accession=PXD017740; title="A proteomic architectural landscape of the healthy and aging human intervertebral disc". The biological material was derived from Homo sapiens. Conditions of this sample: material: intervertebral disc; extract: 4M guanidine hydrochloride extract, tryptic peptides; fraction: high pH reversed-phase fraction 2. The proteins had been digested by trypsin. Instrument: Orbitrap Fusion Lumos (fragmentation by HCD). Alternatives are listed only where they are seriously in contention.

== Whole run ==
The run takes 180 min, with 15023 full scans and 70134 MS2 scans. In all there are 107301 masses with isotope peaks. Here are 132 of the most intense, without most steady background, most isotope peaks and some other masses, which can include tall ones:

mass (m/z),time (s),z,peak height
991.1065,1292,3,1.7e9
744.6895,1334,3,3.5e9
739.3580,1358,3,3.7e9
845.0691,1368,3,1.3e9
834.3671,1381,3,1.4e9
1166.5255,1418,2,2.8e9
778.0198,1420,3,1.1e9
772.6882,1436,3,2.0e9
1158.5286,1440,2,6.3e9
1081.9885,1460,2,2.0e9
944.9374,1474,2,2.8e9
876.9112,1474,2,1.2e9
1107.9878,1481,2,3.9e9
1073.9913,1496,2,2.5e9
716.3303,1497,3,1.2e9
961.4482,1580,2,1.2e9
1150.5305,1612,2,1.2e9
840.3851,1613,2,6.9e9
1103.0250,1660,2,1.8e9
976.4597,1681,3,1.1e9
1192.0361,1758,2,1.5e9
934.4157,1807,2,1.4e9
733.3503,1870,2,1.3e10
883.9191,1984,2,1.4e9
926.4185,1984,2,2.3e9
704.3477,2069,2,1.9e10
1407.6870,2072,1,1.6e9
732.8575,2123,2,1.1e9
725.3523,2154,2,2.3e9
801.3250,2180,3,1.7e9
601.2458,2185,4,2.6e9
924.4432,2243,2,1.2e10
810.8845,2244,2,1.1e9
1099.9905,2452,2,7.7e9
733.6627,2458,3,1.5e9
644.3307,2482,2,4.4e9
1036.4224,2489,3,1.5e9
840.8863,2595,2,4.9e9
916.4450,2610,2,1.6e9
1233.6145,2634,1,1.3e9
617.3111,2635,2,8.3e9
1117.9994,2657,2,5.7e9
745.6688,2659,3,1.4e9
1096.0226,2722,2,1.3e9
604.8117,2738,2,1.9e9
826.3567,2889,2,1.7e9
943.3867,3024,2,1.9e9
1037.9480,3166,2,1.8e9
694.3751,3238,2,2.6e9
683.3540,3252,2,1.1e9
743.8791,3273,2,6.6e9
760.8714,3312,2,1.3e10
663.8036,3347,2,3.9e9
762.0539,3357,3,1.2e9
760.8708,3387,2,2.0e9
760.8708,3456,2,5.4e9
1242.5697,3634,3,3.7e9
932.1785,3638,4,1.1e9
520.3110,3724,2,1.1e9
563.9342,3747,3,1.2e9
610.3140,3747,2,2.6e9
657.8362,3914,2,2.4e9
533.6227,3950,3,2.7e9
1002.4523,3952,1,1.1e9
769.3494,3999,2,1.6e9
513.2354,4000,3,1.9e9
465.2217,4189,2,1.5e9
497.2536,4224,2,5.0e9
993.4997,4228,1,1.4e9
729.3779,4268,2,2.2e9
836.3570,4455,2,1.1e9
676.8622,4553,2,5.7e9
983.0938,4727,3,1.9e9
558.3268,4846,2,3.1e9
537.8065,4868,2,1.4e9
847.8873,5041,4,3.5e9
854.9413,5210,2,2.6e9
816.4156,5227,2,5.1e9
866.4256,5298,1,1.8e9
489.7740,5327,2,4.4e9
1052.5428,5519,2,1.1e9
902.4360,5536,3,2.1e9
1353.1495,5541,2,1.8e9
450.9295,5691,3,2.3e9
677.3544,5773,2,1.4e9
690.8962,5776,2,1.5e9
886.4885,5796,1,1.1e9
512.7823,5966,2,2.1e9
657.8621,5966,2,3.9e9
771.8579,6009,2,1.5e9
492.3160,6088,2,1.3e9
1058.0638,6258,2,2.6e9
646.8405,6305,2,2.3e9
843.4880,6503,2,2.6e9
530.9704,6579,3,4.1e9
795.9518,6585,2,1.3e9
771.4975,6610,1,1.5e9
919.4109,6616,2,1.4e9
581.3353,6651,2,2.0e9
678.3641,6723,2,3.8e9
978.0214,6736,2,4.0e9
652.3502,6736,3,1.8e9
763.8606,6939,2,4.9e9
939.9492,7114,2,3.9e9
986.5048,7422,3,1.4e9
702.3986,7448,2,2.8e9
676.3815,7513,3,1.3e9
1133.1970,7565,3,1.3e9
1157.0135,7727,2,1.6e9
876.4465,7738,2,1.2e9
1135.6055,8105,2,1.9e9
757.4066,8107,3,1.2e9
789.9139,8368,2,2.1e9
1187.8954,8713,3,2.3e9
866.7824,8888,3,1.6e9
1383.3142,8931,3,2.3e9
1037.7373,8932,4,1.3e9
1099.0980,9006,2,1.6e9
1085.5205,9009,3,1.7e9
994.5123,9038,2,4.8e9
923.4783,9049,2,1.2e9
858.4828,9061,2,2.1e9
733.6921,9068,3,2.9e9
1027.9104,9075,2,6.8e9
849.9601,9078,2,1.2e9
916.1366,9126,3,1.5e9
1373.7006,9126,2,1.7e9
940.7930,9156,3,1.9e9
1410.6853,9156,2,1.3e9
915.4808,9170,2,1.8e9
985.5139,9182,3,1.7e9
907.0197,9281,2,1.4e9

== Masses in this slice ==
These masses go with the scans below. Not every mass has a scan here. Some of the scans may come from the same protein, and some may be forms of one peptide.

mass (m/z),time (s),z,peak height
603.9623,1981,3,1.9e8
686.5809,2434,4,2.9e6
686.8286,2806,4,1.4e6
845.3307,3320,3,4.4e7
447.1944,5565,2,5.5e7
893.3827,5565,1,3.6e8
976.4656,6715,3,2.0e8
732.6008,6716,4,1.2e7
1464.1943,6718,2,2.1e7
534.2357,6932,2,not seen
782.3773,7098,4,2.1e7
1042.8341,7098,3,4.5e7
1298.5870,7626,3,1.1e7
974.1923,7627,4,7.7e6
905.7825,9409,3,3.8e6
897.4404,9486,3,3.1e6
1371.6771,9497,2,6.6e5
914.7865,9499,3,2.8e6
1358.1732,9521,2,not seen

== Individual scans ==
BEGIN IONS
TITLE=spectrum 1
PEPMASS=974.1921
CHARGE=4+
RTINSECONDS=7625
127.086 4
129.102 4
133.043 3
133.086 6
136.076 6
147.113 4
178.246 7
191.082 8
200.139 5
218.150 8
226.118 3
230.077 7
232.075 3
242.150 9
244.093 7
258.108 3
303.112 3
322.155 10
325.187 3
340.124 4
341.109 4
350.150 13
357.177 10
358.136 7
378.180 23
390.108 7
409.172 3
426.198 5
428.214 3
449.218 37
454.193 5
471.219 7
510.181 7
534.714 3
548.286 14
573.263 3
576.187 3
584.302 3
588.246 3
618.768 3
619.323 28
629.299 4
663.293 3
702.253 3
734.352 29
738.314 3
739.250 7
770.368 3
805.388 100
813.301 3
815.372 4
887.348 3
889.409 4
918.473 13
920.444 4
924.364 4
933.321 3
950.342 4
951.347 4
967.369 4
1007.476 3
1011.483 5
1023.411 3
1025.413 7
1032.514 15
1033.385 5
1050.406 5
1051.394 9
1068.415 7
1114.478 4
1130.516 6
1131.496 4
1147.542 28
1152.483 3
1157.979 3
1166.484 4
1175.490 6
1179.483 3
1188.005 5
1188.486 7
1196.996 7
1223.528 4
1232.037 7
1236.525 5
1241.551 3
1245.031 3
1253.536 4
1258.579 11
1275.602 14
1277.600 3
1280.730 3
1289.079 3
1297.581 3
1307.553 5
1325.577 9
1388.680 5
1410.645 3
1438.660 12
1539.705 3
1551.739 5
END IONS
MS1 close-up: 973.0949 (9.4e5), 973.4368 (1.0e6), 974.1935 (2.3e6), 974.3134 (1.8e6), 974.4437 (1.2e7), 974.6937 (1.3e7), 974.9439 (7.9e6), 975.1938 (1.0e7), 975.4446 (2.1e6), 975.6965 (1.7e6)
Peak annotations: 147.113 y1 +K; 218.150 y2 +A; 378.180 y3 +C[Carbamidomethyl]; 449.218 y4 +A; 548.286 y5 +V; 619.323 y6 +A; 734.352 y7 +D; 805.388 y8 +A; 918.473 y9 +I; 1032.514 y10 +N; 1147.542 y11 +D; 1275.602 y12 +Q; 1388.680 y13 +L; 350.150 b2 +YW; 510.181 b3 +C[Carbamidomethyl]; 739.250 b5 +ND; 967.369 b7 +GK[Carbamyl]; 1068.415 b8 +T; 534.714 b8++; 663.293 b17+++; 1196.996 b21++; 1253.536 b22++ +L; 129.102 y1-H2O; 200.139 y2-H2O; 1130.516 y11-NH3; 1258.579 y12-NH3; 629.299 y12-H2O++; 950.342 b7-NH3; 1050.406 b8-H2O; 1051.394 b8-NH3; 1152.483 b20-H2O++; 1188.486 b21-NH3++; 1245.031 b22-NH3++; 322.155 a2; 226.118 int. PGA; 230.077 int. ND; 232.075 int. AC[Carbamidomethyl]; 242.150 int. LQ; 244.093 int. QD; 258.108 int. ADA; 303.112 int. AC[Carbamidomethyl]A; 325.187 int. PGAV; 357.177 int. LQD; 358.136 int. QDN; 390.108 int. C[Carbamidomethyl]ND; 471.219 int. LQDN; 576.187 int. WC[Carbamidomethyl]ND; 133.043 C(cam) immonium; 136.076 Y immonium; 951.347 b7-NH3 iso1
Proposed peptide: YWC[Carbamidomethyl]NDGK[Carbamyl]TPGAVNAC[Carbamidomethyl]HLSC[Carbamidomethyl]SALLQDNIADAVAC[Carbamidomethyl]AK
Estimated probability: 0.90

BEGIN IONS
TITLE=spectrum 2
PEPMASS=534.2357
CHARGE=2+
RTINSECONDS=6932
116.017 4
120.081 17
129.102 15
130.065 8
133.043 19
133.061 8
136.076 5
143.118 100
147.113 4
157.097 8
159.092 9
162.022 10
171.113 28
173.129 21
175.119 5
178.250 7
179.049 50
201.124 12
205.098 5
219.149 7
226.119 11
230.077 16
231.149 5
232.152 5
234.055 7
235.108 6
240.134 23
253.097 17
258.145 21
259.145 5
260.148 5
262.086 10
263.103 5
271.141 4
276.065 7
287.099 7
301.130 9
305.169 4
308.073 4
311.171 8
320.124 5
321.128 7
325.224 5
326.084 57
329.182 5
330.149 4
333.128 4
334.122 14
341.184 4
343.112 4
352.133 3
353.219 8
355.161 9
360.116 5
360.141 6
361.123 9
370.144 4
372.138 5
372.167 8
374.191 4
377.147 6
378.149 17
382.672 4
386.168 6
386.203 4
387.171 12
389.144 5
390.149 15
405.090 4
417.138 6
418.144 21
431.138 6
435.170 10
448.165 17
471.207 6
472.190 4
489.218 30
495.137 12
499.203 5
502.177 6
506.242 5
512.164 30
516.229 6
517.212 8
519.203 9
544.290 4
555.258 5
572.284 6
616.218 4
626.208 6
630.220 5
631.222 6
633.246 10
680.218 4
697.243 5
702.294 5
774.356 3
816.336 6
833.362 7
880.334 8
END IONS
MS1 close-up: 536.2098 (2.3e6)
Peak annotations: 179.049 y1 +C[Carbamidomethyl]; 326.084 y2 +M[Oxidation]; 512.164 y3 +W; 626.208 y4 +N; 697.243 y5 +A; 171.113 b2 +GI; 258.145 b3 +S; 262.086 y2-CH4SO; 308.073 y2-H2O; 448.165 y3-CH4SO; 633.246 y5-CH4SO; 680.218 y5-NH3; 833.362 y7-CH4SO; 880.334 y7-NH3; 240.134 b3-H2O; 353.219 b4-H2O; 143.118 a2; 372.167 int. ANW; 386.203 int. SLAN; 519.203 int. ANWM[Oxidation]; 133.043 C(cam) immonium; 159.092 W immonium
Proposed peptide: GISLANWM[Oxidation]C[Carbamidomethyl]
Estimated probability: 0.99

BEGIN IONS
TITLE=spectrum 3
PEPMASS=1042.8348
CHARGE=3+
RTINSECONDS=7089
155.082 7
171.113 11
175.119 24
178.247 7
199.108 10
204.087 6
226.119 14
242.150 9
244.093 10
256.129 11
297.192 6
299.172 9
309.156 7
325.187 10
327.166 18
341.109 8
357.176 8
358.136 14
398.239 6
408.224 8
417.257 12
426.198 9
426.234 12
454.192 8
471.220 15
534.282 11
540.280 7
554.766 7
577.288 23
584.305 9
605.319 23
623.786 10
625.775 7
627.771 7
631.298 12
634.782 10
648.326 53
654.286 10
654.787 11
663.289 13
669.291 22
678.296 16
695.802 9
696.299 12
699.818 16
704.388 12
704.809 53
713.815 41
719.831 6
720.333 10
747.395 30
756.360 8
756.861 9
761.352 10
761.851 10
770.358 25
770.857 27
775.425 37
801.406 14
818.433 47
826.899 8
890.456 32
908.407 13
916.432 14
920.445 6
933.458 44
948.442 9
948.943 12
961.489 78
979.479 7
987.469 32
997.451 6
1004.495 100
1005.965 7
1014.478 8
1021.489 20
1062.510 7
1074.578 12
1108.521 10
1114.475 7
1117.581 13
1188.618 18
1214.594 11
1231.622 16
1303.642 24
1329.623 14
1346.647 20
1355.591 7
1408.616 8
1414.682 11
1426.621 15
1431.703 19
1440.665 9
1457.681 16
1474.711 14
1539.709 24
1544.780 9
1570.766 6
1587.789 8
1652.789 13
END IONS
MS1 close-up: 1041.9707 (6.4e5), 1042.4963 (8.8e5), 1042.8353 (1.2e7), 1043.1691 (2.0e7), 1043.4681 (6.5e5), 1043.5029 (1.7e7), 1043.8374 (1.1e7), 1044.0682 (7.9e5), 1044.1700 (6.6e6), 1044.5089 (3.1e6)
Peak annotations: 175.119 y1 +R; 417.257 y3 +AK[Carbamyl]; 577.288 y4 +C[Carbamidomethyl]; 648.326 y5 +A; 747.395 y6 +V; 818.433 y7 +A; 933.458 y8 +D; 1004.495 y9 +A; 1117.581 y10 +I; 1231.622 y11 +N; 1346.647 y12 +D; 1474.711 y13 +Q; 1587.789 y14 +L; 199.108 b2 +TP; 256.129 b3 +G; 327.166 b4 +A; 426.234 b5 +V; 540.280 b6 +N; 908.407 b9 +AC[Carbamidomethyl]H; 1021.489 b10 +L; 1108.521 b11 +S; 554.766 b11++; 634.782 b12++ +C[Carbamidomethyl]; 1355.591 b13 +S; 678.296 b13++; 1426.621 b14 +A; 713.815 b14++; 1539.709 b15 +L; 770.358 b15++; 1652.789 b16 +L; 826.899 b16++; 948.442 b18++ +QD; 631.298 y5-NH3; 801.406 y7-NH3; 916.432 y8-NH3; 987.469 y9-NH3; 1214.594 y11-NH3; 1329.623 y12-NH3; 1457.681 y13-NH3; 1570.766 y14-NH3; 309.156 b4-H2O; 408.224 b5-H2O; 625.775 b12-H2O++; 669.291 b13-H2O++; 1408.616 b14-H2O; 704.809 b14-H2O++; 761.352 b15-H2O++; 171.113 a2; 299.172 a4; 398.239 a5; 155.082 int. PG; 226.119 int. PGA; 242.150 int. LQ; 244.093 int. QD; 325.187 int. PGAV; 357.176 int. LQD; 358.136 int. QDN; 471.220 int. LQDN; 761.851 b15-H2O++ iso1; 770.857 b15++ iso1; 948.943 b18++ iso1
Proposed peptide: TPGAVNAC[Carbamidomethyl]HLSC[Carbamidomethyl]SALLQDNIADAVAC[Carbamidomethyl]AK[Carbamyl]R
Estimated probability: 0.90

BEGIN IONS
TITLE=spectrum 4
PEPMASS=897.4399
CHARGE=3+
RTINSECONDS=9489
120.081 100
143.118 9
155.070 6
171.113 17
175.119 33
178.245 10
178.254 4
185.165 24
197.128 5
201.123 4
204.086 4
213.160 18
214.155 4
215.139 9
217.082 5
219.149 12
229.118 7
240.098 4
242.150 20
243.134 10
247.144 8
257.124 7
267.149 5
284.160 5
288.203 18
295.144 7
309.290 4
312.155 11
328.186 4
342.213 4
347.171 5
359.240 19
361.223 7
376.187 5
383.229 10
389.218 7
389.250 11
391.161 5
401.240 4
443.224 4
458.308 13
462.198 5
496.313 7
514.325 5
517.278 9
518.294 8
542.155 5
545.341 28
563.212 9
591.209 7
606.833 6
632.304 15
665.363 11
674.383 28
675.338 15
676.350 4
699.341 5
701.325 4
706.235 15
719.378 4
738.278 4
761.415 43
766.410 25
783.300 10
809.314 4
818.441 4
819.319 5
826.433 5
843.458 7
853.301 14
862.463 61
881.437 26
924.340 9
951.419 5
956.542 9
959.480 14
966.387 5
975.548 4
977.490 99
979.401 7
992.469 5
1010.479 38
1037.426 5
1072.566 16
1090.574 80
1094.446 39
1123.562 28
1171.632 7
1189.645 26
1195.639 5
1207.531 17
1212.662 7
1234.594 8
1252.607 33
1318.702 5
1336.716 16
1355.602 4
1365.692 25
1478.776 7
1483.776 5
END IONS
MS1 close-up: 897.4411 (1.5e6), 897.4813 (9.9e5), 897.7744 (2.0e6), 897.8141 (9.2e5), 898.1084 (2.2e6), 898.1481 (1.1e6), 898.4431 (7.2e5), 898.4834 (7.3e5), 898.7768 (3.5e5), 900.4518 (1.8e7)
Peak annotations: 175.119 y1 +R; 288.203 y2 +L; 359.240 y3 +A; 458.308 y4 +V; 545.341 y5 +S; 674.383 y6 +E; 761.415 y7 +S; 862.463 y8 +T; 977.490 y9 +D; 1090.574 y10 +L; 1189.645 y11 +V; 1336.716 y12 +F; 1483.776 y13 +F; 171.113 b2 +AV; 242.150 b3 +A; 389.218 b4 +F; 517.278 b5 +Q; 632.304 b6 +D; 783.300 b7 +C[Trioxidation]; 1094.446 b10 +PVD; 1207.531 b11 +L; 342.213 y3-NH3; 959.480 y9-H2O; 1072.566 y10-H2O; 1171.632 y11-H2O; 1318.702 y12-H2O; 143.118 a2; 214.155 a3; 361.223 a4; 185.165 int. VL-CO; 197.128 int. PV; 201.123 int. DL-CO; 213.160 int. VL; 217.082 int. DT; 219.149 int. FV-CO; 229.118 int. DL; 247.144 int. FV; 267.149 int. FF-CO; 295.144 int. FF; 312.155 int. PVD; 328.186 int. VDL; 347.171 int. AFQ; 376.187 int. DLF; 391.161 int. FQD; 462.198 int. AFQD; 542.155 int. FQDC[Trioxidation]; 719.378 int. PVDLFF; 120.081 F immonium
Proposed peptide: AVAFQDC[Trioxidation]PVDLFFVLDTSESVALR
Estimated probability: 0.90

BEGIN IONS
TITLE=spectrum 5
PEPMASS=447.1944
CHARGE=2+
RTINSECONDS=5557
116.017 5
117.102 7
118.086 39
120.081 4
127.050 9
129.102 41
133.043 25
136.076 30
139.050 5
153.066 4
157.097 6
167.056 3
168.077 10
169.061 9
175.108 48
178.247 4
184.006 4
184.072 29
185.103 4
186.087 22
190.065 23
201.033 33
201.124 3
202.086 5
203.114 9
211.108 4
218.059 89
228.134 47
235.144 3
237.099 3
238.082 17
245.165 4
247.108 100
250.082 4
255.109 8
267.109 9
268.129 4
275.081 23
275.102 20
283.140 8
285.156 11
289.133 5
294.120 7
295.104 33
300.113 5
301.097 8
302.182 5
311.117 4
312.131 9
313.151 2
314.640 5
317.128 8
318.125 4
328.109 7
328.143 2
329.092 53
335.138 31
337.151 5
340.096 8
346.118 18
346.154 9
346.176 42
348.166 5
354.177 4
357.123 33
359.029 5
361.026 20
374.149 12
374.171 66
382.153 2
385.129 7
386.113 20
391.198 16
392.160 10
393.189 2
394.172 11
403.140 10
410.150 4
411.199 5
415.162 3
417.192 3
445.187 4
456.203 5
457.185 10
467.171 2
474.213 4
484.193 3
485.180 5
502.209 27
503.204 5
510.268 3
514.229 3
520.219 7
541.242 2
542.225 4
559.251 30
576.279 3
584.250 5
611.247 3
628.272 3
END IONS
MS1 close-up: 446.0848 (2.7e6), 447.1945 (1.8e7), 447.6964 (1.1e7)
Peak annotations: 118.086 y1 +V; 175.108 y2 +G; 335.138 y3 +C[Carbamidomethyl]; 392.160 y4 +G; 520.219 y5 +Q; 275.102 b2 +[Gln->pyro-Glu]-QY; 374.171 b3 +V; 559.251 b5 +QG; 157.097 y2-H2O; 317.128 y3-H2O; 374.149 y4-H2O; 541.242 b5-H2O; 542.225 b5-NH3; 247.108 a2; 346.176 a3; 275.081 int. GC[Carbamidomethyl]G; 285.156 int. VQG; 346.118 int. QGC[Carbamidomethyl]; 391.198 int. YVQ; 403.140 int. QGC[Carbamidomethyl]G; 445.187 int. VQGC[Carbamidomethyl]; 133.043 C(cam) immonium; 136.076 Y immonium
Proposed peptide: [Gln->pyro-Glu]-QYVQGC[Carbamidomethyl]GV
Estimated probability: 0.99

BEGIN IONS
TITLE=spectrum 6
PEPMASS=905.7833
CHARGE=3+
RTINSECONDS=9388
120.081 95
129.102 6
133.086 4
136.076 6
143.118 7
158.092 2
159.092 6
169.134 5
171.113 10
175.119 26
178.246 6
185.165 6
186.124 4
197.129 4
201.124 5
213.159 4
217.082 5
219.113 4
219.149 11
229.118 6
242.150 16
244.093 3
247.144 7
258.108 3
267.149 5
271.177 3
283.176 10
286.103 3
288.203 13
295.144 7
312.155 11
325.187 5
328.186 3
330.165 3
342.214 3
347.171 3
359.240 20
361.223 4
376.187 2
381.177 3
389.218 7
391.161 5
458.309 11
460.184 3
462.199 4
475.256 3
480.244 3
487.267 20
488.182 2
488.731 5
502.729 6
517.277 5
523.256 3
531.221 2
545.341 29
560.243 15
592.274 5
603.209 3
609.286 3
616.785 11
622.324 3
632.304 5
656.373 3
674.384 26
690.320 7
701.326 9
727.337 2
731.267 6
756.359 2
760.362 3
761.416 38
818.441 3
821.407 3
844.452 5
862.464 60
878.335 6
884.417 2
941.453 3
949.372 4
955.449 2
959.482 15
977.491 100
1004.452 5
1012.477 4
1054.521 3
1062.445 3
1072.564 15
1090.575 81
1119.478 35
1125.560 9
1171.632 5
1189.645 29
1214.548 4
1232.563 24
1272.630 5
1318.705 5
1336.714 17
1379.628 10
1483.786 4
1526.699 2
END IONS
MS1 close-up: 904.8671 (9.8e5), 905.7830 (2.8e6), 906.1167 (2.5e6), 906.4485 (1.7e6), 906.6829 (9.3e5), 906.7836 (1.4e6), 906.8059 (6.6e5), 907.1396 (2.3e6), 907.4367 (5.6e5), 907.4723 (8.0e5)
Relative to scan 4, the neutral mass is about 25.03 Da heavier. Shared peaks include that scan's y6, y7, y8, y9, y10, y11, y12 and y13. Moved by the same mass: that scan's b10 to 1119.478, b11 to 1232.563.
Peak annotations: 175.119 y1 +R; 288.203 y2 +L; 359.240 y3 +A; 458.309 y4 +V; 545.341 y5 +S; 674.384 y6 +E; 761.416 y7 +S; 862.464 y8 +T; 977.491 y9 +D; 1090.575 y10 +L; 1189.645 y11 +V; 1336.714 y12 +F; 1483.786 y13 +F; 171.113 b2 +AV; 242.150 b3 +A; 389.218 b4 +F; 517.277 b5 +Q; 632.304 b6 +D; 1004.452 b9 +C[Carbamidomethyl]P[Oxidation]V; 1119.478 b10 +D; 1232.563 b11 +L; 1379.628 b12 +F; 1526.699 b13 +F; 158.092 y1-NH3; 271.177 y2-NH3; 342.214 y3-NH3; 656.373 y6-H2O; 844.452 y8-H2O; 959.482 y9-H2O; 480.244 y9-H2O++; 1072.564 y10-H2O; 1171.632 y11-H2O; 1318.705 y12-H2O; 1214.548 b11-H2O; 143.118 a2; 361.223 a4; 185.165 int. VL-CO; 201.124 int. DL-CO; 213.159 int. VL; 217.082 int. DT; 219.113 int. AF; 219.149 int. FV-CO; 229.118 int. DL; 244.093 int. QD; 247.144 int. FV; 267.149 int. FF-CO; 295.144 int. FF; 312.155 int. LDT-H2O; 328.186 int. VDL; 330.165 int. LDT; 347.171 int. AFQ; 376.187 int. DLF; 391.161 int. FQD; 462.199 int. AFQD; 475.256 int. VDLF; 488.182 int. DC[Carbamidomethyl]P[Oxidation]V; 523.256 int. DLFF; 120.081 F immonium
Proposed peptide: AVAFQDC[Carbamidomethyl]P[Oxidation]VDLFFVLDTSESVALR
Estimated probability: 0.75

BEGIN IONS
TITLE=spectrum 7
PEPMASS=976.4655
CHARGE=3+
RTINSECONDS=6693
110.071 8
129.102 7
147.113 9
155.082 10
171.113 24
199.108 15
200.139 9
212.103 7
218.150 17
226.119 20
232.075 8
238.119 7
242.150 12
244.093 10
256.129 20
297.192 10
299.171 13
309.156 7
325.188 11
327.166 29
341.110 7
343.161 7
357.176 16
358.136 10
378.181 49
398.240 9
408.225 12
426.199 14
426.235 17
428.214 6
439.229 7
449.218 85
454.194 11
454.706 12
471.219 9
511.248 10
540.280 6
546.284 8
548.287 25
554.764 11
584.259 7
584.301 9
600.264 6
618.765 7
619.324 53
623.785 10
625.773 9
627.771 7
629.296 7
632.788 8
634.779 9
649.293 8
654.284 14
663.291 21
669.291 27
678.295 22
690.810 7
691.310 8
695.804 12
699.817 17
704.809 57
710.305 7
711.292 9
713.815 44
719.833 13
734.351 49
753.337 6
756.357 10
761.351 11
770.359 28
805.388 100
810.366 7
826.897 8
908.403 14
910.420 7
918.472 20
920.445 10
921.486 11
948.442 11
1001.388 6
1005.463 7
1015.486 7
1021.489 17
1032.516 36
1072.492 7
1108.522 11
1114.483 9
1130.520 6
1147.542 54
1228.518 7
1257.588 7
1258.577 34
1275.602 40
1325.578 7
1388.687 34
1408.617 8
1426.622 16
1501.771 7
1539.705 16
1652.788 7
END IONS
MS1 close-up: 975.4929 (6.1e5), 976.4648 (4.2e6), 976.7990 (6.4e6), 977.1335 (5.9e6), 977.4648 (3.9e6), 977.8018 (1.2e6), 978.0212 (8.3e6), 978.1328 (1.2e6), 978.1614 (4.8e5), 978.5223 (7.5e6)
Compared with scan 3, the neutral mass is about 199.11 Da lighter. Shared peaks include scan 3's b13++, b14, b14++, b15, b15++, b16, b16++ and b18++. Shifted by that mass: that scan's y3 to 218.150 (y2 here), y4 to 378.181 (y3 here), y5 to 449.218 (y4 here), y6 to 548.287 (y5 here), y7 to 619.324 (y6 here).
Peak annotations: 147.113 y1 +K; 218.150 y2 +A; 378.181 y3 +C[Carbamidomethyl]; 449.218 y4 +A; 548.287 y5 +V; 619.324 y6 +A; 734.351 y7 +D; 805.388 y8 +A; 918.472 y9 +I; 1032.516 y10 +N; 1147.542 y11 +D; 1275.602 y12 +Q; 1388.687 y13 +L; 1501.771 y14 +L; 199.108 b2 +TP; 256.129 b3 +G; 327.166 b4 +A; 426.235 b5 +V; 540.280 b6 +N; 908.403 b9 +AC[Carbamidomethyl]H; 454.706 b9++; 1021.489 b10 +L; 511.248 b10++; 1108.522 b11 +S; 554.764 b11++; 634.779 b12++ +C[Carbamidomethyl]; 678.295 b13++ +S; 1426.622 b14 +A; 713.815 b14++; 1539.705 b15 +L; 770.359 b15++; 1652.788 b16 +L; 826.897 b16++; 948.442 b18++ +QD; 1005.463 b19++ +N; 129.102 y1-H2O; 200.139 y2-H2O; 1015.486 y10-NH3; 1130.520 y11-NH3; 1257.588 y12-H2O; 1258.577 y12-NH3; 629.296 y12-H2O++; 238.119 b3-H2O; 309.156 b4-H2O; 408.225 b5-H2O; 753.337 b8-H2O; 625.773 b12-H2O++; 669.291 b13-H2O++; 1408.617 b14-H2O; 704.809 b14-H2O++; 761.351 b15-H2O++; 171.113 a2; 299.171 a4; 398.240 a5; 155.082 int. PG; 226.119 int. PGA; 232.075 int. AC[Carbamidomethyl]; 242.150 int. LQ; 244.093 int. QD; 325.188 int. PGAV; 343.161 int. DNI; 357.176 int. LQD; 358.136 int. QDN; 439.229 int. PGAVN; 471.219 int. LQDN; 110.071 H immonium
Proposed peptide: TPGAVNAC[Carbamidomethyl]HLSC[Carbamidomethyl]SALLQDNIADAVAC[Carbamidomethyl]AK
Estimated probability: 0.99

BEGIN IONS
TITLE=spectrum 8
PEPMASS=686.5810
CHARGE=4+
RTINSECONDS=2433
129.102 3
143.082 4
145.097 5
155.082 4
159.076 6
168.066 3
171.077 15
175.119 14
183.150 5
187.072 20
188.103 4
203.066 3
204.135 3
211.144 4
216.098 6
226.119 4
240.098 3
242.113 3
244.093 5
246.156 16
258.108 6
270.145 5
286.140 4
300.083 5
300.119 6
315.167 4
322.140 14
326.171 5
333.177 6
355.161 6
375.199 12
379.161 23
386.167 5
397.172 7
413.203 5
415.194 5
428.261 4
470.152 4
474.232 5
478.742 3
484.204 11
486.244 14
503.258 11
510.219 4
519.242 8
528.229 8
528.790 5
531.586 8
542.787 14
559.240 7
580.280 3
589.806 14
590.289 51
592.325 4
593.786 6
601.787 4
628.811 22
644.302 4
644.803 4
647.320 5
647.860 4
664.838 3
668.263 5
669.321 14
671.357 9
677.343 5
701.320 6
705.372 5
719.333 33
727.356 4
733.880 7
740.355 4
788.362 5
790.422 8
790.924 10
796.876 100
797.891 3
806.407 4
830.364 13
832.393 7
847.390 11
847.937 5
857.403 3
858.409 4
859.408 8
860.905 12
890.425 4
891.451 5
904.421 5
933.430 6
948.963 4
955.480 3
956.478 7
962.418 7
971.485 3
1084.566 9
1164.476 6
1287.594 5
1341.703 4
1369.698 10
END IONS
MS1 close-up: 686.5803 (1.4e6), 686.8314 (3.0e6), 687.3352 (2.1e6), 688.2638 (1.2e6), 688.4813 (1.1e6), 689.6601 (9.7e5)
Peak annotations: 175.119 y1 +R; 246.156 y2 +A; 375.199 y3 +E; 188.103 y3++; 503.258 y4 +Q; 590.289 y5 +S; 719.333 y6 +E; 847.390 y7 +Q; 962.418 y8 +D; 1164.476 y10 +DS; 187.072 b2 +GE; 286.140 b3 +V; 790.422 b8; 628.811 b12++; 1369.698 b13 +L; 733.880 b14++ +P; 847.937 b16++ +LD; 891.451 b17++ +S; 948.963 b18++ +D; 701.320 y6-H2O; 830.364 y7-NH3; 415.194 y7-H2O++; 159.076 a2; 1341.703 a13; 326.171 int. EVP; 413.203 int. PLDS; 528.229 int. PLDSD
Proposed peptide: GEVPGPRPHSQNLPLDSDQESQEAR
Estimated probability: 0.99

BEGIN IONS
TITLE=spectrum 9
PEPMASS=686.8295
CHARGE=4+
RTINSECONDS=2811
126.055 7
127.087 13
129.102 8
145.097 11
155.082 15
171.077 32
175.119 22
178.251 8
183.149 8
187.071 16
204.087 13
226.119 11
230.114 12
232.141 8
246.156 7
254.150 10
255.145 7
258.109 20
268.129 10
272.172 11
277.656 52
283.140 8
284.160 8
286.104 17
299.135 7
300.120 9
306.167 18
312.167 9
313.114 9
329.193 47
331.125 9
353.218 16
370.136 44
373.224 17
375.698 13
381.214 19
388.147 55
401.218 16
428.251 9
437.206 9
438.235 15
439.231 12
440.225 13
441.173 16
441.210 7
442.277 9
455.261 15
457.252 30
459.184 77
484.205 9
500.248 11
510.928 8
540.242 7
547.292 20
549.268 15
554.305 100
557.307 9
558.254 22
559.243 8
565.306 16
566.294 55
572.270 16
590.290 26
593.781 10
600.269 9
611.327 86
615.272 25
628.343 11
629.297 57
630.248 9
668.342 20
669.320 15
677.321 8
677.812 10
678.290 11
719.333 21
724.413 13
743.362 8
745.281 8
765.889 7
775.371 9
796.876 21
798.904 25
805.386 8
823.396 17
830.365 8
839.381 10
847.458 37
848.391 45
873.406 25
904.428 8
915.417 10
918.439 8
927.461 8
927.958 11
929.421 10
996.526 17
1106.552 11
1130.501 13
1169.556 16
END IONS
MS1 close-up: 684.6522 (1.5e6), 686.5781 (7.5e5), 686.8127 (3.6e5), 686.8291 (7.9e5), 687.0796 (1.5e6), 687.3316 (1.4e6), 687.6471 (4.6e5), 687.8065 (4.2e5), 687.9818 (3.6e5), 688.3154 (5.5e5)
Relative to scan 8, the neutral mass is about 0.99 Da heavier. The peaks in common include that scan's b2, y1, y2, y5 and y6. Shifted by that mass, divided by the ion's charge: scan 8's b12++ to 629.297.
Peak annotations: 175.119 y1 +R; 246.156 y2 +A; 590.290 y5 +SQE; 719.333 y6 +E; 187.071 b2 +GE; 629.297 b12++; 830.365 y7-NH3; 268.129 b3-H2O
Proposed peptide: GEVPGPRPHSQN[Deamidated]LPLDSDQESQEAR
Estimated probability: 0.60
Next best: GEVPGPRPHSQ[Deamidated]NLPLDSDQESQEAR (prob. 0.10); GEVPGPRPHSQNLPLDSDQESQEAR isolated at M+1 (prob. 0.05)

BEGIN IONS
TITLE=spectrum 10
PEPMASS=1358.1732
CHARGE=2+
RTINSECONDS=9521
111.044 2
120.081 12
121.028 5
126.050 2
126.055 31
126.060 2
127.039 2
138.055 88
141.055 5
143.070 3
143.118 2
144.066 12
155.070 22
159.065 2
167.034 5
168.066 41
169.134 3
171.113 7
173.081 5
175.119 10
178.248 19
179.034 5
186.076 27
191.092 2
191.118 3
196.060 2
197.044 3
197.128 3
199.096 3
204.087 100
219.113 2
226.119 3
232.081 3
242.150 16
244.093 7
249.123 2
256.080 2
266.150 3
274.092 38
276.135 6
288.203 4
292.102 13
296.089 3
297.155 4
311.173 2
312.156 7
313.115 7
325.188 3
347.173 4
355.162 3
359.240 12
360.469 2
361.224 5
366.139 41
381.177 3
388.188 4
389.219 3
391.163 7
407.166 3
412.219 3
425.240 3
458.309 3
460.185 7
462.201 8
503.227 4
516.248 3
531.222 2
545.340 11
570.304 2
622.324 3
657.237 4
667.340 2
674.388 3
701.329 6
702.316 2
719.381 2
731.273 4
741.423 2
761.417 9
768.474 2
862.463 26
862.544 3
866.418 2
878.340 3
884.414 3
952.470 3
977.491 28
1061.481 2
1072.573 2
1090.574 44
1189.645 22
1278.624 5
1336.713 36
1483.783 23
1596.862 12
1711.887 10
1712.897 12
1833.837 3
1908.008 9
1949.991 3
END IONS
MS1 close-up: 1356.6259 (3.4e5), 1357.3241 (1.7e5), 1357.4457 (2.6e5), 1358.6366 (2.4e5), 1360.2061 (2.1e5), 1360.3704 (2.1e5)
Peak annotations: no assignments
Proposed peptide: unidentified

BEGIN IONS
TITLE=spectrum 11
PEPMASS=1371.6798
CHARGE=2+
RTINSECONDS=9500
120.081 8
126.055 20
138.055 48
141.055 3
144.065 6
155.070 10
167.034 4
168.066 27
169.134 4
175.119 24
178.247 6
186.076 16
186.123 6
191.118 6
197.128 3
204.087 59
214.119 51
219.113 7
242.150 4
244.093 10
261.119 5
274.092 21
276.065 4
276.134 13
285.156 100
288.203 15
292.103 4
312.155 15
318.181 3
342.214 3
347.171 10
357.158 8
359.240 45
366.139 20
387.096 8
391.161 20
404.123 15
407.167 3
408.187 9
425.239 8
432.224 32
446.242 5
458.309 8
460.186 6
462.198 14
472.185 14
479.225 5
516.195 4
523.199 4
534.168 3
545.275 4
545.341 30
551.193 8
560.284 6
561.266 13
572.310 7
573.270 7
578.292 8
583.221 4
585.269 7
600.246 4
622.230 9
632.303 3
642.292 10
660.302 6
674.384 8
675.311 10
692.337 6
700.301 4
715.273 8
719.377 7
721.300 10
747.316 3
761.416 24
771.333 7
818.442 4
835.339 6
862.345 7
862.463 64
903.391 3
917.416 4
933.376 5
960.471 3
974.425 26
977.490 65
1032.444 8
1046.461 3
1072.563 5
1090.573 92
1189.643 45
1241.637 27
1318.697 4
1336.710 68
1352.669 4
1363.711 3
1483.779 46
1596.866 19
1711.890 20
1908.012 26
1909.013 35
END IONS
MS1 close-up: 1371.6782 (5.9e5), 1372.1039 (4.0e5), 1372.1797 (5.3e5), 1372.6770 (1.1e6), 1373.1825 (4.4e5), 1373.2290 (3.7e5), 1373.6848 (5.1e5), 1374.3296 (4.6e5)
Relative to scan 4, the neutral mass is about 52.05 Da heavier. Shared peaks include that scan's y6, y7, y8, y9, y10, y11, y12 and y13. Shifted by that mass: scan 4's b7 to 835.339.
Peak annotations: 175.119 y1 +R; 288.203 y2 +L; 359.240 y3 +A; 458.309 y4 +V; 545.341 y5 +S; 674.384 y6 +E; 761.416 y7 +S; 862.463 y8 +T; 977.490 y9 +D; 1090.573 y10 +L; 1189.643 y11 +V; 1336.710 y12 +F; 1483.779 y13 +F; 1596.866 y14 +L; 1711.890 y15 +D; 1908.012 y17 +PV; 214.119 b2 +[Carbamyl]-AV; 285.156 b3 +A; 432.224 b4 +F; 560.284 b5 +Q; 675.311 b6 +D; 835.339 b7 +C[Carbamidomethyl]; 342.214 y3-NH3; 960.471 y9-NH3; 1072.563 y10-H2O; 1318.697 y12-H2O; 186.123 a2; 169.134 int. PV-CO; 191.118 int. AF-CO; 197.128 int. PV; 219.113 int. AF; 244.093 int. QD; 276.065 int. DC[Carbamidomethyl]; 276.134 int. FQ; 312.155 int. PVD; 318.181 int. VAF; 347.171 int. AFQ; 357.158 int. C[Carbamidomethyl]PV; 391.161 int. FQD; 404.123 int. QDC[Carbamidomethyl]; 425.239 int. PVDL; 446.242 int. VAFQ; 462.198 int. AFQD; 472.185 int. DC[Carbamidomethyl]PV; 551.193 int. FQDC[Carbamidomethyl]; 572.310 int. PVDLF; 719.377 int. PVDLFF; 120.081 F immonium; 1909.013 y17 iso1
Proposed peptide: [Carbamyl]-AVAFQDC[Carbamidomethyl]PVDLFFVLDTSESVALR
Estimated probability: 0.90

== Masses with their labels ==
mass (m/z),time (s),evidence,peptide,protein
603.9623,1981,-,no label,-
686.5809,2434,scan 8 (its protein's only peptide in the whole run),GEVPGPRPHSQNLPLDSDQESQEAR,CHRDL2 (rests on one peptide)
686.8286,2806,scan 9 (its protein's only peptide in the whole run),GEVPGPRPHSQN[Deamidated]LPLDSDQESQEAR (uncertain),"CHRDL2, if the peptide is right (rests on one peptide)"
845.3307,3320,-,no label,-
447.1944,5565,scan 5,[Gln->pyro-Glu]-QYVQGC[Carbamidomethyl]GV,LYZ
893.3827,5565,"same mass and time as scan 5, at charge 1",[Gln->pyro-Glu]-QYVQGC[Carbamidomethyl]GV,LYZ
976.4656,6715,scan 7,TPGAVNAC[Carbamidomethyl]HLSC[Carbamidomethyl]SALLQDNIADAVAC[Carbamidomethyl]AK,LYZ
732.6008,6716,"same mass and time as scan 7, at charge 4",TPGAVNAC[Carbamidomethyl]HLSC[Carbamidomethyl]SALLQDNIADAVAC[Carbamidomethyl]AK,LYZ
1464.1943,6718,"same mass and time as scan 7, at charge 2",TPGAVNAC[Carbamidomethyl]HLSC[Carbamidomethyl]SALLQDNIADAVAC[Carbamidomethyl]AK,LYZ
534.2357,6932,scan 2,GISLANWM[Oxidation]C[Carbamidomethyl],LYZ
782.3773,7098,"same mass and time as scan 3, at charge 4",TPGAVNAC[Carbamidomethyl]HLSC[Carbamidomethyl]SALLQDNIADAVAC[Carbamidomethyl]AK[Carbamyl]R,LYZ
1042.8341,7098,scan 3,TPGAVNAC[Carbamidomethyl]HLSC[Carbamidomethyl]SALLQDNIADAVAC[Carbamidomethyl]AK[Carbamyl]R,LYZ
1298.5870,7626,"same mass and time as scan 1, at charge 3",YWC[Carbamidomethyl]NDGK[Carbamyl]TPGAVNAC[Carbamidomethyl]HLSC[Carbamidomethyl]SALLQDNIADAVAC[Carbamidomethyl]AK,LYZ
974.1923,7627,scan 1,YWC[Carbamidomethyl]NDGK[Carbamyl]TPGAVNAC[Carbamidomethyl]HLSC[Carbamidomethyl]SALLQDNIADAVAC[Carbamidomethyl]AK,LYZ
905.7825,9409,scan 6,AVAFQDC[Carbamidomethyl]P[Oxidation]VDLFFVLDTSESVALR (uncertain),"COL6A1, if the peptide is right"
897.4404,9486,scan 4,AVAFQDC[Trioxidation]PVDLFFVLDTSESVALR,COL6A1
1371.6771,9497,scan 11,[Carbamyl]-AVAFQDC[Carbamidomethyl]PVDLFFVLDTSESVALR,COL6A1
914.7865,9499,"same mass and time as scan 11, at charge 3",[Carbamyl]-AVAFQDC[Carbamidomethyl]PVDLFFVLDTSESVALR,COL6A1
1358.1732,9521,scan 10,no label,-

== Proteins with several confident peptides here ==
- Scans 1, 2, 3, 5 and 7: 5 peptides of Lysozyme C (LYZ, P61626). These scans cover residues 40-48, 81-116 and 141-148 of its 148 residues.